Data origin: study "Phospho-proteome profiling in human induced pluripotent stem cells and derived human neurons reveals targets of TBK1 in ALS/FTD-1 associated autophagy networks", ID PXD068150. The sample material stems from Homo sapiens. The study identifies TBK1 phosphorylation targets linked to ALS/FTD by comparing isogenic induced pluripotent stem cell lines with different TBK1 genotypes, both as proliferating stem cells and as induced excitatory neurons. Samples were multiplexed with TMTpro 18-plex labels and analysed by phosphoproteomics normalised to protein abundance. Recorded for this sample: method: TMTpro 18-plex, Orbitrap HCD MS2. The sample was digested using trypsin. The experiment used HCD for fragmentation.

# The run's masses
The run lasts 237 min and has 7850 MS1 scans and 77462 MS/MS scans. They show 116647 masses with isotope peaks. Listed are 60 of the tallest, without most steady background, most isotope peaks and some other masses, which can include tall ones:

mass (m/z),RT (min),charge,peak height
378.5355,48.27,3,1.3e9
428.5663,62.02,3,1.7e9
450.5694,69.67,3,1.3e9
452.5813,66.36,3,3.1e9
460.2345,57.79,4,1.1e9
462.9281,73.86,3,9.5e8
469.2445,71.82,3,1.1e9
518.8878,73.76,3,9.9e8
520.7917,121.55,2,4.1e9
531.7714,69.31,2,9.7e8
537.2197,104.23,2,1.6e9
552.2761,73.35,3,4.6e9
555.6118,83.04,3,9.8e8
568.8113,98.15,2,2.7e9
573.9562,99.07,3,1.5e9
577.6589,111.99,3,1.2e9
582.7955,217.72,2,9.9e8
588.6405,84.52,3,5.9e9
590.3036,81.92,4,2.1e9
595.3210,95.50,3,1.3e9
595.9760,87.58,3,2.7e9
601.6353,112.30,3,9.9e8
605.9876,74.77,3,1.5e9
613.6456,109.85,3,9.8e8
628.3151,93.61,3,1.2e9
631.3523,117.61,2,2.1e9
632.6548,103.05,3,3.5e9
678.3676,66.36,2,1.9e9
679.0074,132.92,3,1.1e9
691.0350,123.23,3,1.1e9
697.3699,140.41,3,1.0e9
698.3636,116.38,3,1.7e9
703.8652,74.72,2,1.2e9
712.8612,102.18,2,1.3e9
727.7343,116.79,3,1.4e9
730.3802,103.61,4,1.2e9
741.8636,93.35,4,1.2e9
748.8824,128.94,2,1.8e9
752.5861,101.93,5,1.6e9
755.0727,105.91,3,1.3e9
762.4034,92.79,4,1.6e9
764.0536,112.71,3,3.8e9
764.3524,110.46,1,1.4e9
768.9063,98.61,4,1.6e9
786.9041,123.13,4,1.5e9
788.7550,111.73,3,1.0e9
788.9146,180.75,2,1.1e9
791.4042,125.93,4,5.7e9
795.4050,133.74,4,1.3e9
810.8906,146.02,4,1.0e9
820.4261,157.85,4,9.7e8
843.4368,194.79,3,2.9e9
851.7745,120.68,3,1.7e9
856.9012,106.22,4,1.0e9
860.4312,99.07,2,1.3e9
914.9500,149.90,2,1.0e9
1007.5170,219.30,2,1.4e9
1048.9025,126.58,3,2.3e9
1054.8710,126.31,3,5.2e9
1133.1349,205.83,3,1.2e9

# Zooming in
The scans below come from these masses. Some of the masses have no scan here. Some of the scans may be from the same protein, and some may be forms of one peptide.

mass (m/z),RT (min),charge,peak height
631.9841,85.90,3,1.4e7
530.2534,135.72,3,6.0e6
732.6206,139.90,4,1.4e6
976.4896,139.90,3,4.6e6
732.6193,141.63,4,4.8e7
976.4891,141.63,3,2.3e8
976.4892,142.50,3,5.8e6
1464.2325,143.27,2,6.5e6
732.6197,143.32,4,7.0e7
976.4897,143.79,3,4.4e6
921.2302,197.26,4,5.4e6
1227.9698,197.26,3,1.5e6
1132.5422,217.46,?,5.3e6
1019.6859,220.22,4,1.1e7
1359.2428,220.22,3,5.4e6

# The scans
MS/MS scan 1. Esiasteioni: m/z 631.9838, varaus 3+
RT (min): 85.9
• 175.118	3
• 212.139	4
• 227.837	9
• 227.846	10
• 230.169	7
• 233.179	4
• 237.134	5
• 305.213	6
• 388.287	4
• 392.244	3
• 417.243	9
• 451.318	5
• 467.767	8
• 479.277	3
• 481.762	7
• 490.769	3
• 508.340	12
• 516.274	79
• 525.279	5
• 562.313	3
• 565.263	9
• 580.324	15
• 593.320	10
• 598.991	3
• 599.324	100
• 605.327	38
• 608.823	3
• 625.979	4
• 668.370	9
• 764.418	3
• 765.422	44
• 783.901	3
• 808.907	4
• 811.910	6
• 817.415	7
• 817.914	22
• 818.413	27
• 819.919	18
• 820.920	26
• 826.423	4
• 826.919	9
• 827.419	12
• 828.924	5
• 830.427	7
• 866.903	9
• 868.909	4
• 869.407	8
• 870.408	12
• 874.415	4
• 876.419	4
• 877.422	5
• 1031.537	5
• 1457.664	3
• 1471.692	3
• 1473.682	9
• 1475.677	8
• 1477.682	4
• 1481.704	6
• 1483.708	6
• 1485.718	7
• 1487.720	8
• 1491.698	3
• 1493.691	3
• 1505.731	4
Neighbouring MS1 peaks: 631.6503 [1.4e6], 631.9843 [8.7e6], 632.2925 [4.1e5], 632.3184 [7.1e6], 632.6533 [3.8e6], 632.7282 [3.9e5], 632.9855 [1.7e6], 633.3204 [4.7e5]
Fragment annotation:
tag ion	305.21
b1	392.24
b5²⁺	417.24
y1	451.32
b2	479.28
b6²⁺	481.76
y2	508.34
b7-H3PO4²⁺	516.27
b3-H2O	562.31
b7²⁺	565.26
b3	580.32
p-H3PO4³⁺	599.32
y8-H3PO4²⁺	608.82
p-H2O³⁺	625.98
y3	668.37
y4	765.42
b7-H3PO4	1031.54
Rank 1: [TMTpro]-SSTPRES[Phospho]PC[Carbamidomethyl]GK[TMTpro]
Reliability: 99%
From: E3 SUMO-protein ligase RanBP2 (RANBP2, P49792) (or a close relative)

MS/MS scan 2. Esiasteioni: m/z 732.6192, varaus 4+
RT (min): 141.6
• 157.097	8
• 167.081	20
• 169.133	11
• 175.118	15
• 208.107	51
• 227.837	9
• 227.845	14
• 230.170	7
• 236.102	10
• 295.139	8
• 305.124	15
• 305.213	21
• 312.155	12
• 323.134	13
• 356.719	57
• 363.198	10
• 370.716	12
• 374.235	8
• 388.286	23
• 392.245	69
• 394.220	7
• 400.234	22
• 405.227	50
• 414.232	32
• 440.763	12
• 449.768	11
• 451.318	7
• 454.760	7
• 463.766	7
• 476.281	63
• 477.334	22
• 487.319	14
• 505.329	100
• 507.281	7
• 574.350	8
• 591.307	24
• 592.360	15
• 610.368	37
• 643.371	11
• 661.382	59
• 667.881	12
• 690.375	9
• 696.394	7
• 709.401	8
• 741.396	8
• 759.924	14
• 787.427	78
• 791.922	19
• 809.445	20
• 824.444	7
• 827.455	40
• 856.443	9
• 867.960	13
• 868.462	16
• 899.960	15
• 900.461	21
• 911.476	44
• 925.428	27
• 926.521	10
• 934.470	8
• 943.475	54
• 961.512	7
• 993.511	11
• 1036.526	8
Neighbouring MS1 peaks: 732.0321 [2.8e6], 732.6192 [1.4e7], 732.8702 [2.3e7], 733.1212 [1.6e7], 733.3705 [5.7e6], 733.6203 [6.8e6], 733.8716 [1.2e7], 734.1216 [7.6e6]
Fragment annotation:
y1	175.12
tag ion	305.21
int(PVD)	312.16
y3	363.20
b1	392.25
y7²⁺	394.22
y4	476.28
a2	477.33
b2-H2O	487.32
b2	505.33
b3-H2O	574.35
y5	591.31
b3	592.36
y8²⁺	610.37
b4-H3PO4	661.38
y9²⁺	667.88
y6	690.38
y10-CH4SO²⁺	709.40
y10²⁺	741.40
y11-CH4SO²⁺	759.92
y7	787.43
y11²⁺	791.92
y12-CH4SO²⁺	824.44
y12²⁺	856.44
y13-CH4SO²⁺	867.96
y13-CH4SO²⁺+i	868.46
y13²⁺	899.96
y13²⁺+i	900.46
y14-CH4SO²⁺	911.48
b6-H2O	925.43
y14-H2O²⁺	934.47
y14²⁺	943.48
y16²⁺	1036.53
Rank 1: [TMTpro]-SISS[Phospho]PSVSSETM[Oxidation]DK[TMTpro]PVDLSTR
Reliability: 98%
From: E3 SUMO-protein ligase RanBP2 (RANBP2, P49792)

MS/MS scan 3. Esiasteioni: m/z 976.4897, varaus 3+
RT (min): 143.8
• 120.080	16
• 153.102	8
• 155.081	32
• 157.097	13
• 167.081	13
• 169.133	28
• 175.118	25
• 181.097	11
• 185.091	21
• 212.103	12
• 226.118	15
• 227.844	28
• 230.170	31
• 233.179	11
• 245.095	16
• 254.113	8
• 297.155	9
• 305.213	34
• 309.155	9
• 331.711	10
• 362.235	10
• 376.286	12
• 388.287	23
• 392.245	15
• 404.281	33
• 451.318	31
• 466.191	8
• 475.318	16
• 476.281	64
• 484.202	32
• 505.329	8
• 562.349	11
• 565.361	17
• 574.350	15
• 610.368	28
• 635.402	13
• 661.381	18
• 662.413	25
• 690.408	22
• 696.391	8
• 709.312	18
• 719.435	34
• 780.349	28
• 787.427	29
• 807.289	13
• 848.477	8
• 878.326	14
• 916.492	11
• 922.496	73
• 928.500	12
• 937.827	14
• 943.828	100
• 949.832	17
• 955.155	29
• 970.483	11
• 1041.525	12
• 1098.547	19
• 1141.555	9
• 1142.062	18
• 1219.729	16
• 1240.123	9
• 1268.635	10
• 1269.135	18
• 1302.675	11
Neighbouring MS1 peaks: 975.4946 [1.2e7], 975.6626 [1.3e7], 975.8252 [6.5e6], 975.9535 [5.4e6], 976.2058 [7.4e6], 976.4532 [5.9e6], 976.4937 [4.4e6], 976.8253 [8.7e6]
Fragment annotation:
y1	175.12
tag ion	305.21
b1	392.25
y4	476.28
b2	505.33
b3-H3PO4	574.35
y8²⁺	610.37
b4-H3PO4	661.38
y7	787.43
p-H3PO4³⁺	943.83
p-CH4SO³⁺	955.16
p-H2O³⁺	970.48
y8	1219.73
Rank 1: [TMTpro]-SIS[Phospho]SPSVSSETM[Oxidation]DK[TMTpro]PVDLSTR
Reliability: 45%
Other possibilities: [TMTpro]-SISS[Phospho]PSVSSETM[Oxidation]DK[TMTpro]PVDLSTR (35%); anything else (20%)
These differ only in where the modification sits.
From: E3 SUMO-protein ligase RanBP2 (RANBP2, P49792)

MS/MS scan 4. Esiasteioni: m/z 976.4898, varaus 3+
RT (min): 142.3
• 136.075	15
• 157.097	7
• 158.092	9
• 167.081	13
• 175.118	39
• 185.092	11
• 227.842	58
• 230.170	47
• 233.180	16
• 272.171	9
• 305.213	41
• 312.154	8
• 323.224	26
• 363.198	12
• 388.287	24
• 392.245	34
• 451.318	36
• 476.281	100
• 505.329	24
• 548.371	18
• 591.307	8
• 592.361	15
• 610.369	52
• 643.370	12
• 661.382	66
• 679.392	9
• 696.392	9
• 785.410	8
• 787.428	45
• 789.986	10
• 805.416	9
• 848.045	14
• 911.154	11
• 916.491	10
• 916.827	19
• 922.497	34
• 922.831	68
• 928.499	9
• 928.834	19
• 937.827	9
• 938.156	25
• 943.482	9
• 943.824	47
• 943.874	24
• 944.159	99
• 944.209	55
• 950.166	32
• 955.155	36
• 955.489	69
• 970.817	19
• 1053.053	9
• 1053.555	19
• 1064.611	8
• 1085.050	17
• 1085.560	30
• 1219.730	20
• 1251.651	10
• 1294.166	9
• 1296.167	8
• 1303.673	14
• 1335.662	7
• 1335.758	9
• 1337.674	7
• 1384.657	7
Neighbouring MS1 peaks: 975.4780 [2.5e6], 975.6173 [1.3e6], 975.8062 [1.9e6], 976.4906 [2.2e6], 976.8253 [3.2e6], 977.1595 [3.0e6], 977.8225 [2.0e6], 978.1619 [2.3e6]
The same neutral mass as scan 2, at another charge. Shared peaks include scan 2's b3, y1, y3, y4, y5, y7, y8²⁺ and y14²⁺.
Fragment annotation:
y1-NH3	158.09
y1	175.12
tag ion	305.21
int(PVD)	312.15
y3	363.20
b1	392.25
y4	476.28
b2	505.33
y5	591.31
b3	592.36
y8²⁺	610.37
b4-H3PO4	661.38
y7	787.43
y14²⁺	943.48
p-H3PO4³⁺	943.82
p-H3PO4³⁺+i	944.16
p-CH4SO³⁺	955.16
p-CH4SO³⁺+i	955.49
p-NH3³⁺	970.82
y17-CH4SO²⁺	1053.05
y17-CH4SO²⁺+i	1053.56
y17²⁺	1085.05
y17²⁺+i	1085.56
y8	1219.73
Rank 1: [TMTpro]-SISS[Phospho]PSVSSETM[Oxidation]DK[TMTpro]PVDLSTR
Reliability: 90%
Other possibilities: [TMTpro]-SISSPS[Phospho]VSSETM[Oxidation]DK[TMTpro]PVDLSTR (5%)
These differ only in where the modification sits.
From: E3 SUMO-protein ligase RanBP2 (RANBP2, P49792)

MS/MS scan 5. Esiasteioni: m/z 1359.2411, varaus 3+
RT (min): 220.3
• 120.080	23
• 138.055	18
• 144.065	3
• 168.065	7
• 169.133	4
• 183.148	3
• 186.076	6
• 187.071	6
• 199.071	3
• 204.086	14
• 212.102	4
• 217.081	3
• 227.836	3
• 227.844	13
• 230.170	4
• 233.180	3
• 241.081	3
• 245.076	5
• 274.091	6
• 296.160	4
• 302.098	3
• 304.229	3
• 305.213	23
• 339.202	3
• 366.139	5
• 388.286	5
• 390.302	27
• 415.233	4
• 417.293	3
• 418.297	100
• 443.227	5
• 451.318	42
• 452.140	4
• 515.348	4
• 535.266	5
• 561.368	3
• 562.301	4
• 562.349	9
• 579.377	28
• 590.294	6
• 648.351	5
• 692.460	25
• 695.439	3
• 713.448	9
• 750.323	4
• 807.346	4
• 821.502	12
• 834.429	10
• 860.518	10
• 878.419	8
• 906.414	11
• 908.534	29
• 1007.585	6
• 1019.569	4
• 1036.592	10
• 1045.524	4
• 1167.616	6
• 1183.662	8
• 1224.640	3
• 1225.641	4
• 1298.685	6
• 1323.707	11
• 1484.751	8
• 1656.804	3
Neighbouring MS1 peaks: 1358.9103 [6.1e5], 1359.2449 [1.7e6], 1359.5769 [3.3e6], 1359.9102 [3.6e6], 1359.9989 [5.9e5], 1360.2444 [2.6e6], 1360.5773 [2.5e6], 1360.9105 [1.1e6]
Fragment annotation:
imm(F)	120.08
int(GE)	187.07
int(SE-H2O)	199.07
int(SE)	217.08
int(DE)	245.08
int(PPT)	296.16
int(N[Deamidated]GE)	302.10
tag ion	305.21
a1	390.30
b1	418.30
int(PPTF)	443.23
y1	451.32
b2	515.35
y2-H2O	561.37
y2-NH3	562.35
y2	579.38
int(PPTFF)	590.29
y3	692.46
b4-H2O	695.44
b4	713.45
int(PPTFFC[Carbamidomethyl])	750.32
y4	821.50
b5	860.52
y5	908.53
b6	1007.59
y6-NH3	1019.57
y6	1036.59
b7	1167.62
y7	1183.66
b8	1224.64
b8+i	1225.64
y8	1298.69
b9	1323.71
y10	1484.75
y12	1656.80
Rank 1: [TMTpro]-LPPTFFC[Carbamidomethyl]GVC[Carbamidomethyl]S[Phospho]DT[Phospho]DEDNGN[Deamidated]GEDFQSELQK[TMTpro]
Reliability: 75%
Other possibilities: [TMTpro]-LPPTFFC[Carbamidomethyl]GVC[Carbamidomethyl]S[Phospho]DT[Phospho]DEDN[Deamidated]GNGEDFQSELQK[TMTpro] (15%)
From: E3 SUMO-protein ligase RanBP2 (RANBP2, P49792)

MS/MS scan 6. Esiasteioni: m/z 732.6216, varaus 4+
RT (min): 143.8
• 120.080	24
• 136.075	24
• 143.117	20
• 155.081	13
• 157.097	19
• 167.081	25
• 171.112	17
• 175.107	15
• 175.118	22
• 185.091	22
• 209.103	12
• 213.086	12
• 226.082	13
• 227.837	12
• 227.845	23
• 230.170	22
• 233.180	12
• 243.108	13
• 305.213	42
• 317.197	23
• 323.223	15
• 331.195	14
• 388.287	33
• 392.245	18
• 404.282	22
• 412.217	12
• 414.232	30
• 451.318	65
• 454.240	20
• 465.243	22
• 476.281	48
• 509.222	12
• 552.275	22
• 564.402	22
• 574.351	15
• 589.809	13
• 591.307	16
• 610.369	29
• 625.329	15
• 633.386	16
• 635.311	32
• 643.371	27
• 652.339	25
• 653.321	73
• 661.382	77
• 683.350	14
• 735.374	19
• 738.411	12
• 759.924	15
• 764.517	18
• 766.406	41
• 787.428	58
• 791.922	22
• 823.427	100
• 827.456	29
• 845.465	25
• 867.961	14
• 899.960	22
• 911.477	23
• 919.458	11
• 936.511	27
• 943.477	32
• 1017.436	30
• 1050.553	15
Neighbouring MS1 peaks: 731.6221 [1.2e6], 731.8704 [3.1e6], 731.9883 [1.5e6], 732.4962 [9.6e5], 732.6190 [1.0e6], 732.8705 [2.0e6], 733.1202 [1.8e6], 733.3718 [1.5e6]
The same precursor as scan 2, but 2 min later. A modification may sit on another residue here, which would move the fragments between the two sites. Recurring here: that scan's y1, y4, y5, y7, y8²⁺, y11²⁺, y13²⁺ and y14²⁺.
Fragment annotation:
y1	175.12
tag ion	305.21
b1	392.25
y4	476.28
b3-H3PO4	574.35
y5	591.31
y8²⁺	610.37
b4-H3PO4	661.38
y11-CH4SO²⁺	759.92
y7	787.43
y11²⁺	791.92
b6-H3PO4	845.47
y13-CH4SO²⁺	867.96
y13²⁺	899.96
y14-CH4SO²⁺	911.48
y14²⁺	943.48
Rank 1: [TMTpro]-SIS[Phospho]SPSVSSETM[Oxidation]DK[TMTpro]PVDLSTR
Reliability: 60%
Other possibilities: [TMTpro]-SISS[Phospho]PSVSSETM[Oxidation]DK[TMTpro]PVDLSTR (35%)
These differ only in where the modification sits.
From: E3 SUMO-protein ligase RanBP2 (RANBP2, P49792)

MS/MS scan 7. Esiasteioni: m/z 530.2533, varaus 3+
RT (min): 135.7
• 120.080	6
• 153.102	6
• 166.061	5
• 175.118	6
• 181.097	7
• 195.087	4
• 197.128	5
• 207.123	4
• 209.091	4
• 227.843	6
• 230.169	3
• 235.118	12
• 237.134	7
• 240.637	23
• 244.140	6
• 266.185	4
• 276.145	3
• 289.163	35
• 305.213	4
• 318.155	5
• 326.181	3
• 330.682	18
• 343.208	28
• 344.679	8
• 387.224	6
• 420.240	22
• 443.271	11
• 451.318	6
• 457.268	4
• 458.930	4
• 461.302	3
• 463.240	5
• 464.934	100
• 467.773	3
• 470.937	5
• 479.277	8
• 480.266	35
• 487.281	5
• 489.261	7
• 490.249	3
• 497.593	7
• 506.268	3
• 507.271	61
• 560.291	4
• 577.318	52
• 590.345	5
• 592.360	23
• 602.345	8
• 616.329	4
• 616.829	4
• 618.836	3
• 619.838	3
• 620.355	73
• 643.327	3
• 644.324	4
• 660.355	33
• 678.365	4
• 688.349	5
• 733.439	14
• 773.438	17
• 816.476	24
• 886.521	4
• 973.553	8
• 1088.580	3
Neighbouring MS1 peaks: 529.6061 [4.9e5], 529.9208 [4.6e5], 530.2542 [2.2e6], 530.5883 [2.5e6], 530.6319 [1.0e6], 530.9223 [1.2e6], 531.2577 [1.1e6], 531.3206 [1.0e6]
Fragment annotation:
y1	175.12
int(PH-CO)	207.12
int(PH)	235.12
int(HV)	237.13
y4-H3PO4²⁺	240.64
y2-H3PO4	244.14
y5-H3PO4²⁺	289.16
tag ion	305.21
y3-H3PO4	343.21
b1	420.24
a2	479.28
y4-H3PO4	480.27
b2-H2O	489.26
p-H3PO4³⁺	497.59
b2	507.27
y5-H3PO4	577.32
a3	592.36
b3-H2O	602.35
b3	620.36
b4	733.44
b5-H3PO4	816.48
Rank 1: [TMTpro]-DSLIT[Phospho]PHVS[Phospho]R
Reliability: 99%
From: E3 SUMO-protein ligase RanBP2 (RANBP2, P49792) (or a close relative)

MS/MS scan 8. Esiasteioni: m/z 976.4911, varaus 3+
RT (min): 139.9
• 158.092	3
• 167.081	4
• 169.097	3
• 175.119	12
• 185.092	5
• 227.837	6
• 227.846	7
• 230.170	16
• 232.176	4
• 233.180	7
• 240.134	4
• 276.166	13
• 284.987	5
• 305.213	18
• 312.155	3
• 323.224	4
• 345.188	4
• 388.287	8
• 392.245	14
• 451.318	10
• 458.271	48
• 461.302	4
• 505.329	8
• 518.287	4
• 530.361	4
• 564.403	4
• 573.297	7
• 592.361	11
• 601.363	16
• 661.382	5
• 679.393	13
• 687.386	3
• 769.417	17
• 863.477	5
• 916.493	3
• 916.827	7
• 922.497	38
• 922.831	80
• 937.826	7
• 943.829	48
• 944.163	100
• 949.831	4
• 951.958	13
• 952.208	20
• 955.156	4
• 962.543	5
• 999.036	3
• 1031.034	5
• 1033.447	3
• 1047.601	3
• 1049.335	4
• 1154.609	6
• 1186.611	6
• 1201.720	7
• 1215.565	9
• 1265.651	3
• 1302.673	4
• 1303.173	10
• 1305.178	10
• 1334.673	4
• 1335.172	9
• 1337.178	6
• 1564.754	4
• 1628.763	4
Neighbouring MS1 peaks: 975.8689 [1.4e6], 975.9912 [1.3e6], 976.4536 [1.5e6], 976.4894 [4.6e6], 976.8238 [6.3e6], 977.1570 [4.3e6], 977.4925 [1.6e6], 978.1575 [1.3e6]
The same neutral mass as scan 2, at another charge, but 2 min earlier. A modification may sit on another residue here, which would move the fragments between the two sites. The peaks in common include that scan's b1, b2, b3 and y1.
Fragment annotation:
y1-NH3	158.09
y1	175.12
y2	276.17
tag ion	305.21
int(PVD)	312.16
y3-H3PO4	345.19
b1	392.25
y4-H3PO4	458.27
b2	505.33
y5-H3PO4	573.30
b3	592.36
y8-H3PO4²⁺	601.36
b4-H2O	661.38
b4	679.39
y7-H3PO4	769.42
b6	863.48
p-H3PO4³⁺	943.83
p-H3PO4³⁺+i	944.16
p-CH4SO³⁺	955.16
b7	962.54
b14²⁺	1031.03
b17²⁺	1186.61
y8-H3PO4	1201.72
b10	1265.65
b13-CH4SO	1564.75
b13	1628.76
Rank 1: [TMTpro]-SISSPSVSSETM[Oxidation]DK[TMTpro]PVDLS[Phospho]TR
Reliability: 95%
From: E3 SUMO-protein ligase RanBP2 (RANBP2, P49792)

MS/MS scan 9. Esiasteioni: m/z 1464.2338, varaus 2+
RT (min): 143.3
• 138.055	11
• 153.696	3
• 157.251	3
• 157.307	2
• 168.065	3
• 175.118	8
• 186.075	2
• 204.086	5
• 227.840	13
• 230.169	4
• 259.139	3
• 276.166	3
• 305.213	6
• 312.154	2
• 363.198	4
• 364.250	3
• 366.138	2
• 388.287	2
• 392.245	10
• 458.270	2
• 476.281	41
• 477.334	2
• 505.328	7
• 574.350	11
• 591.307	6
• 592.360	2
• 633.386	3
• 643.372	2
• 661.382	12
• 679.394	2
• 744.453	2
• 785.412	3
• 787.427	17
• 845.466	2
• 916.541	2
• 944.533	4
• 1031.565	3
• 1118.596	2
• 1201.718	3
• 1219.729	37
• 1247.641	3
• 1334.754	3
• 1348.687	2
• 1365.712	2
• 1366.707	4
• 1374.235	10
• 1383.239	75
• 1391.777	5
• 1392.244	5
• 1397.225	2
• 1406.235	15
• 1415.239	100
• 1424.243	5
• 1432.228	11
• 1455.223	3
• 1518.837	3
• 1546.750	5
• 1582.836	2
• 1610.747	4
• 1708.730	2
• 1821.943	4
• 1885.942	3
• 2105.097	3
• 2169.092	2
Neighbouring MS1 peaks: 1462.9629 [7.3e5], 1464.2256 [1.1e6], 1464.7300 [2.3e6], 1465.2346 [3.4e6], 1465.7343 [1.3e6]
The same neutral mass as scan 8, in a different charge state, but 3 min later. A modification may sit on another residue here, which would move the fragments between the two sites. The peaks in common include scan 8's b1, b2, b3, y1 and y2.
Fragment annotation:
y1	175.12
y2-NH3	259.14
y2	276.17
tag ion	305.21
int(PVD)	312.15
y3	363.20
a1	364.25
b1	392.25
y4-H2O	458.27
y4	476.28
a2	477.33
b2	505.33
b3-H2O	574.35
y5	591.31
b3	592.36
b4-H3PO4	661.38
int(DK[TMTpro]PV)	744.45
y7	787.43
b6-H3PO4	845.47
b7-H3PO4	944.53
b8-H3PO4	1031.57
b9-H3PO4	1118.60
y8-H2O	1201.72
y8	1219.73
b10-H3PO4	1247.64
y9	1334.75
b11-H3PO4	1348.69
p-H3PO4²⁺	1415.24
p-CH4SO²⁺	1432.23
p-H2O²⁺	1455.22
y11-CH4SO	1518.84
y11	1582.84
b13-H3PO4	1610.75
b13	1708.73
y14-CH4SO	1821.94
y14	1885.94
y17-CH4SO	2105.10
y17	2169.09
Rank 1: [TMTpro]-SISS[Phospho]PSVSSETM[Oxidation]DK[TMTpro]PVDLSTR
Reliability: 65%
Other possibilities: [TMTpro]-SISSPS[Phospho]VSSETM[Oxidation]DK[TMTpro]PVDLSTR (25%)
These differ only in where the modification sits.
From: E3 SUMO-protein ligase RanBP2 (RANBP2, P49792)

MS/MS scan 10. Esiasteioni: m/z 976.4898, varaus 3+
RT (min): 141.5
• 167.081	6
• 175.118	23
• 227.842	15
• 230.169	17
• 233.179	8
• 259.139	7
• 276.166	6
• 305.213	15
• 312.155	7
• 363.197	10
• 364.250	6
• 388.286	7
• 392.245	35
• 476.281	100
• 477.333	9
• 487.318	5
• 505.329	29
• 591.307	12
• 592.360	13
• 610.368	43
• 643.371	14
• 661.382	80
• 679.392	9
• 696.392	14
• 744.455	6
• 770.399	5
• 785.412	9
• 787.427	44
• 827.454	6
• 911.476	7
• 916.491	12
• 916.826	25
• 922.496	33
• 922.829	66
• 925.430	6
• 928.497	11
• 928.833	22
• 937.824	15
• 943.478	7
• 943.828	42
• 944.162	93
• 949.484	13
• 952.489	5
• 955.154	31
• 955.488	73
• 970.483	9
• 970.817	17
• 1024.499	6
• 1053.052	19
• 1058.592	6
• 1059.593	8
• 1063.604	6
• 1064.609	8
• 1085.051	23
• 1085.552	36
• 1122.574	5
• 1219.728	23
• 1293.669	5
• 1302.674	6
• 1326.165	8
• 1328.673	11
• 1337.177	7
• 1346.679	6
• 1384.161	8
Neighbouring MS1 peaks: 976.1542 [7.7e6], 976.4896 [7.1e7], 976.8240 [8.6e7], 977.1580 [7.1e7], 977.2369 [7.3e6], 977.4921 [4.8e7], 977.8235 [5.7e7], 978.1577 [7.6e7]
Same precursor as scan 4. Recurring here: that scan's y3, y4, y5, y7, y8, y8²⁺, y14²⁺ and y17²⁺.
Fragment annotation:
y1	175.12
y2-NH3	259.14
y2	276.17
tag ion	305.21
int(PVD)	312.16
y3	363.20
a1	364.25
b1	392.25
y4	476.28
a2	477.33
b2-H2O	487.32
b2	505.33
y5	591.31
b3	592.36
y8²⁺	610.37
b4-H3PO4	661.38
int(DK[TMTpro]PV)	744.46
y7-NH3	770.40
y7	787.43
y14-CH4SO²⁺	911.48
b6-H2O	925.43
y14²⁺	943.48
p-H3PO4³⁺	943.83
p-H3PO4³⁺+i	944.16
p-CH4SO³⁺	955.15
p-CH4SO³⁺+i	955.49
p-H2O³⁺	970.48
p-NH3³⁺	970.82
b7-H2O	1024.50
y17-CH4SO²⁺	1053.05
y17²⁺	1085.05
y17²⁺+i	1085.55
y8	1219.73
Rank 1: [TMTpro]-SISS[Phospho]PSVSSETM[Oxidation]DK[TMTpro]PVDLSTR
Reliability: 98%
From: E3 SUMO-protein ligase RanBP2 (RANBP2, P49792)

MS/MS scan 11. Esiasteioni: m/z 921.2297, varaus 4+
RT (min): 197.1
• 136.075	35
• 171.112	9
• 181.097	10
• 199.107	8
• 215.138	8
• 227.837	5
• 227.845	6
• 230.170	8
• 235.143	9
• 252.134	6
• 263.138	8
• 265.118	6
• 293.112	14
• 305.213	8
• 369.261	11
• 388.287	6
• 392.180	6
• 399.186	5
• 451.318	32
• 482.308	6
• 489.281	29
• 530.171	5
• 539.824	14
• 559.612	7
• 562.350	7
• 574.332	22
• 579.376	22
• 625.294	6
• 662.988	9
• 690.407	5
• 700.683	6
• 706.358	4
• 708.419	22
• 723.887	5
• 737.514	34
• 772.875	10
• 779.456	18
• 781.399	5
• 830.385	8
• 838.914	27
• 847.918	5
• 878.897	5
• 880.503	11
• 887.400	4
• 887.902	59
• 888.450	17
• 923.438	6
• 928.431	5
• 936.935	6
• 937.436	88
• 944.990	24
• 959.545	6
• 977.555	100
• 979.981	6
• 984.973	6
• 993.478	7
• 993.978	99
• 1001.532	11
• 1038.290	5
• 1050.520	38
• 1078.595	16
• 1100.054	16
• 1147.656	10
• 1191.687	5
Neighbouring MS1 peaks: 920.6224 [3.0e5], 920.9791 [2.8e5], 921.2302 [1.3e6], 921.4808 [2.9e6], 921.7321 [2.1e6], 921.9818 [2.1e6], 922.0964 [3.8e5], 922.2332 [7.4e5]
Fragment annotation:
imm(Y)	136.08
int(TP-CO)	171.11
int(TP-H2O)	181.10
int(TP)	199.11
int(LT)	215.14
int(VY-CO)	235.14
int(VY)	263.14
int(YE-CO)	265.12
int(YE)	293.11
tag ion	305.21
b1²⁺	369.26
int(VYE)	392.18
int(PTAE)	399.19
y1	451.32
b3²⁺	482.31
y6²⁺	489.28
int(PSDDD)	530.17
b4²⁺	539.82
y2-NH3	562.35
b5-H3PO4²⁺	574.33
y2	579.38
y3-H2O	690.41
b7-H2O²⁺	706.36
y3	708.42
b8-H3PO4²⁺	723.89
b1	737.51
b8²⁺	772.88
y4	779.46
b9-H3PO4²⁺	781.40
b9²⁺	830.39
b10-H3PO4²⁺	838.91
b10-H2O²⁺	878.90
y5	880.50
b10²⁺	887.90
b11-H3PO4²⁺	888.45
b11-H2O²⁺	928.43
b11²⁺	937.44
b12-H3PO4²⁺	944.99
y6-H2O	959.55
y6	977.56
b12-H2O²⁺	984.97
b12²⁺	993.98
b13-H3PO4²⁺	1001.53
b13²⁺	1050.52
y7	1078.60
b14²⁺	1100.05
b5-H3PO4	1147.66
y8	1191.69
Rank 1: [TMTpro]-K[TMTpro]PEDS[Phospho]PSDDDVLIVYELTPTAEQK[TMTpro]
Reliability: 99%
From: E3 SUMO-protein ligase RanBP2 (RANBP2, P49792)

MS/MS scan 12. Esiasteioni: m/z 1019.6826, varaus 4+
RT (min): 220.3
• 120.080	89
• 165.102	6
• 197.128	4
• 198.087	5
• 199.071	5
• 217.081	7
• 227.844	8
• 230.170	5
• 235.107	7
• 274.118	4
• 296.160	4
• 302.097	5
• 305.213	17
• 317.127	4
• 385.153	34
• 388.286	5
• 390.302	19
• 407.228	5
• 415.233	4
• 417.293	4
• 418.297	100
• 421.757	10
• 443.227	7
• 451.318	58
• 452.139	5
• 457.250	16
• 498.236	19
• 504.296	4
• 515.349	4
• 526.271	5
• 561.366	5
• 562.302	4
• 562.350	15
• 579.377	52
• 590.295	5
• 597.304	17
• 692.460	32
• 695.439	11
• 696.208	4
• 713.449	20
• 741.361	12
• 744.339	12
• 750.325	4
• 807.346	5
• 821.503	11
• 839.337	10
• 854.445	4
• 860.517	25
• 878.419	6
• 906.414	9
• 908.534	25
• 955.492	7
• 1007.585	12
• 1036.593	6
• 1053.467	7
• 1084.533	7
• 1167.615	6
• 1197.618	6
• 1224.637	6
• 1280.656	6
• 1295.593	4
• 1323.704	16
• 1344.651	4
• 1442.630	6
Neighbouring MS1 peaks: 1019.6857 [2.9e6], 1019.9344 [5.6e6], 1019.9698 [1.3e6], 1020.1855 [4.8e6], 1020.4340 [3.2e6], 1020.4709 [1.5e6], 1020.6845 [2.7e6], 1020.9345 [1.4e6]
Fragment annotation:
imm(F)	120.08
int(SE-H2O)	199.07
int(SE)	217.08
int(PPT)	296.16
int(GED)	302.10
tag ion	305.21
int(C[Carbamidomethyl]GV)	317.13
a1	390.30
b1	418.30
int(PPTF)	443.23
y1	451.32
b2	515.35
y2-H2O	561.37
y2-NH3	562.35
y2	579.38
int(PPTFF)	590.30
y3	692.46
b4-H2O	695.44
b4	713.45
int(PPTFFC[Carbamidomethyl])	750.33
y4	821.50
b5	860.52
y5	908.53
b6	1007.59
y6	1036.59
b7	1167.62
b8	1224.64
b9	1323.70
Rank 1: [TMTpro]-LPPTFFC[Carbamidomethyl]GVC[Carbamidomethyl]S[Phospho]DT[Phospho]DEDN[Deamidated]GNGEDFQSELQK[TMTpro]
Reliability: 45%
Other possibilities: [TMTpro]-LPPTFFC[Carbamidomethyl]GVC[Carbamidomethyl]S[Phospho]DT[Phospho]DEDNGN[Deamidated]GEDFQSELQK[TMTpro] (45%)
From: E3 SUMO-protein ligase RanBP2 (RANBP2, P49792)

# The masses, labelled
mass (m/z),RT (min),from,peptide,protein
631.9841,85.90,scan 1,[TMTpro]-SSTPRES[Phospho]PC[Carbamidomethyl]GK[TMTpro],RANBP2 (or a close relative)
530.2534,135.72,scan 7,[TMTpro]-DSLIT[Phospho]PHVS[Phospho]R,RANBP2 (or a close relative)
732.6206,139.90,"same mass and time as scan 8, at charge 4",[TMTpro]-SISSPSVSSETM[Oxidation]DK[TMTpro]PVDLS[Phospho]TR,RANBP2
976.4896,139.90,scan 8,[TMTpro]-SISSPSVSSETM[Oxidation]DK[TMTpro]PVDLS[Phospho]TR,RANBP2
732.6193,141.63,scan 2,[TMTpro]-SISS[Phospho]PSVSSETM[Oxidation]DK[TMTpro]PVDLSTR,RANBP2
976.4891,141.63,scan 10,[TMTpro]-SISS[Phospho]PSVSSETM[Oxidation]DK[TMTpro]PVDLSTR,RANBP2
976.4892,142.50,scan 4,[TMTpro]-SISS[Phospho]PSVSSETM[Oxidation]DK[TMTpro]PVDLSTR (site uncertain),RANBP2
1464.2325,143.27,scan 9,[TMTpro]-SISS[Phospho]PSVSSETM[Oxidation]DK[TMTpro]PVDLSTR (site uncertain),RANBP2
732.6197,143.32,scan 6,[TMTpro]-SIS[Phospho]SPSVSSETM[Oxidation]DK[TMTpro]PVDLSTR (site uncertain),RANBP2
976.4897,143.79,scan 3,[TMTpro]-SIS[Phospho]SPSVSSETM[Oxidation]DK[TMTpro]PVDLSTR (site uncertain),RANBP2
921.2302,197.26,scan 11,[TMTpro]-K[TMTpro]PEDS[Phospho]PSDDDVLIVYELTPTAEQK[TMTpro],RANBP2
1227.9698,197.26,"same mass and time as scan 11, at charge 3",[TMTpro]-K[TMTpro]PEDS[Phospho]PSDDDVLIVYELTPTAEQK[TMTpro],RANBP2
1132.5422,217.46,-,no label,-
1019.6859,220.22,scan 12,[TMTpro]-LPPTFFC[Carbamidomethyl]GVC[Carbamidomethyl]S[Phospho]DT[Phospho]DEDN[Deamidated]GNGEDFQSELQK[TMTpro] (uncertain),RANBP2
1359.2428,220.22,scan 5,[TMTpro]-LPPTFFC[Carbamidomethyl]GVC[Carbamidomethyl]S[Phospho]DT[Phospho]DEDNGN[Deamidated]GEDFQSELQK[TMTpro] (uncertain),RANBP2

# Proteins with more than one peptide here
- Scans 1, 2, 3, 4, 5, 6, 7, 8, 9, 10, 11 and 12: 5 peptides of E3 SUMO-protein ligase RanBP2 (RANBP2, P49792). These scans cover residues 2446-2466, 2622-2645, 2731-2759 and 2802-2822 of its 3224 residues. 2 of the peptides could also come from a close relative.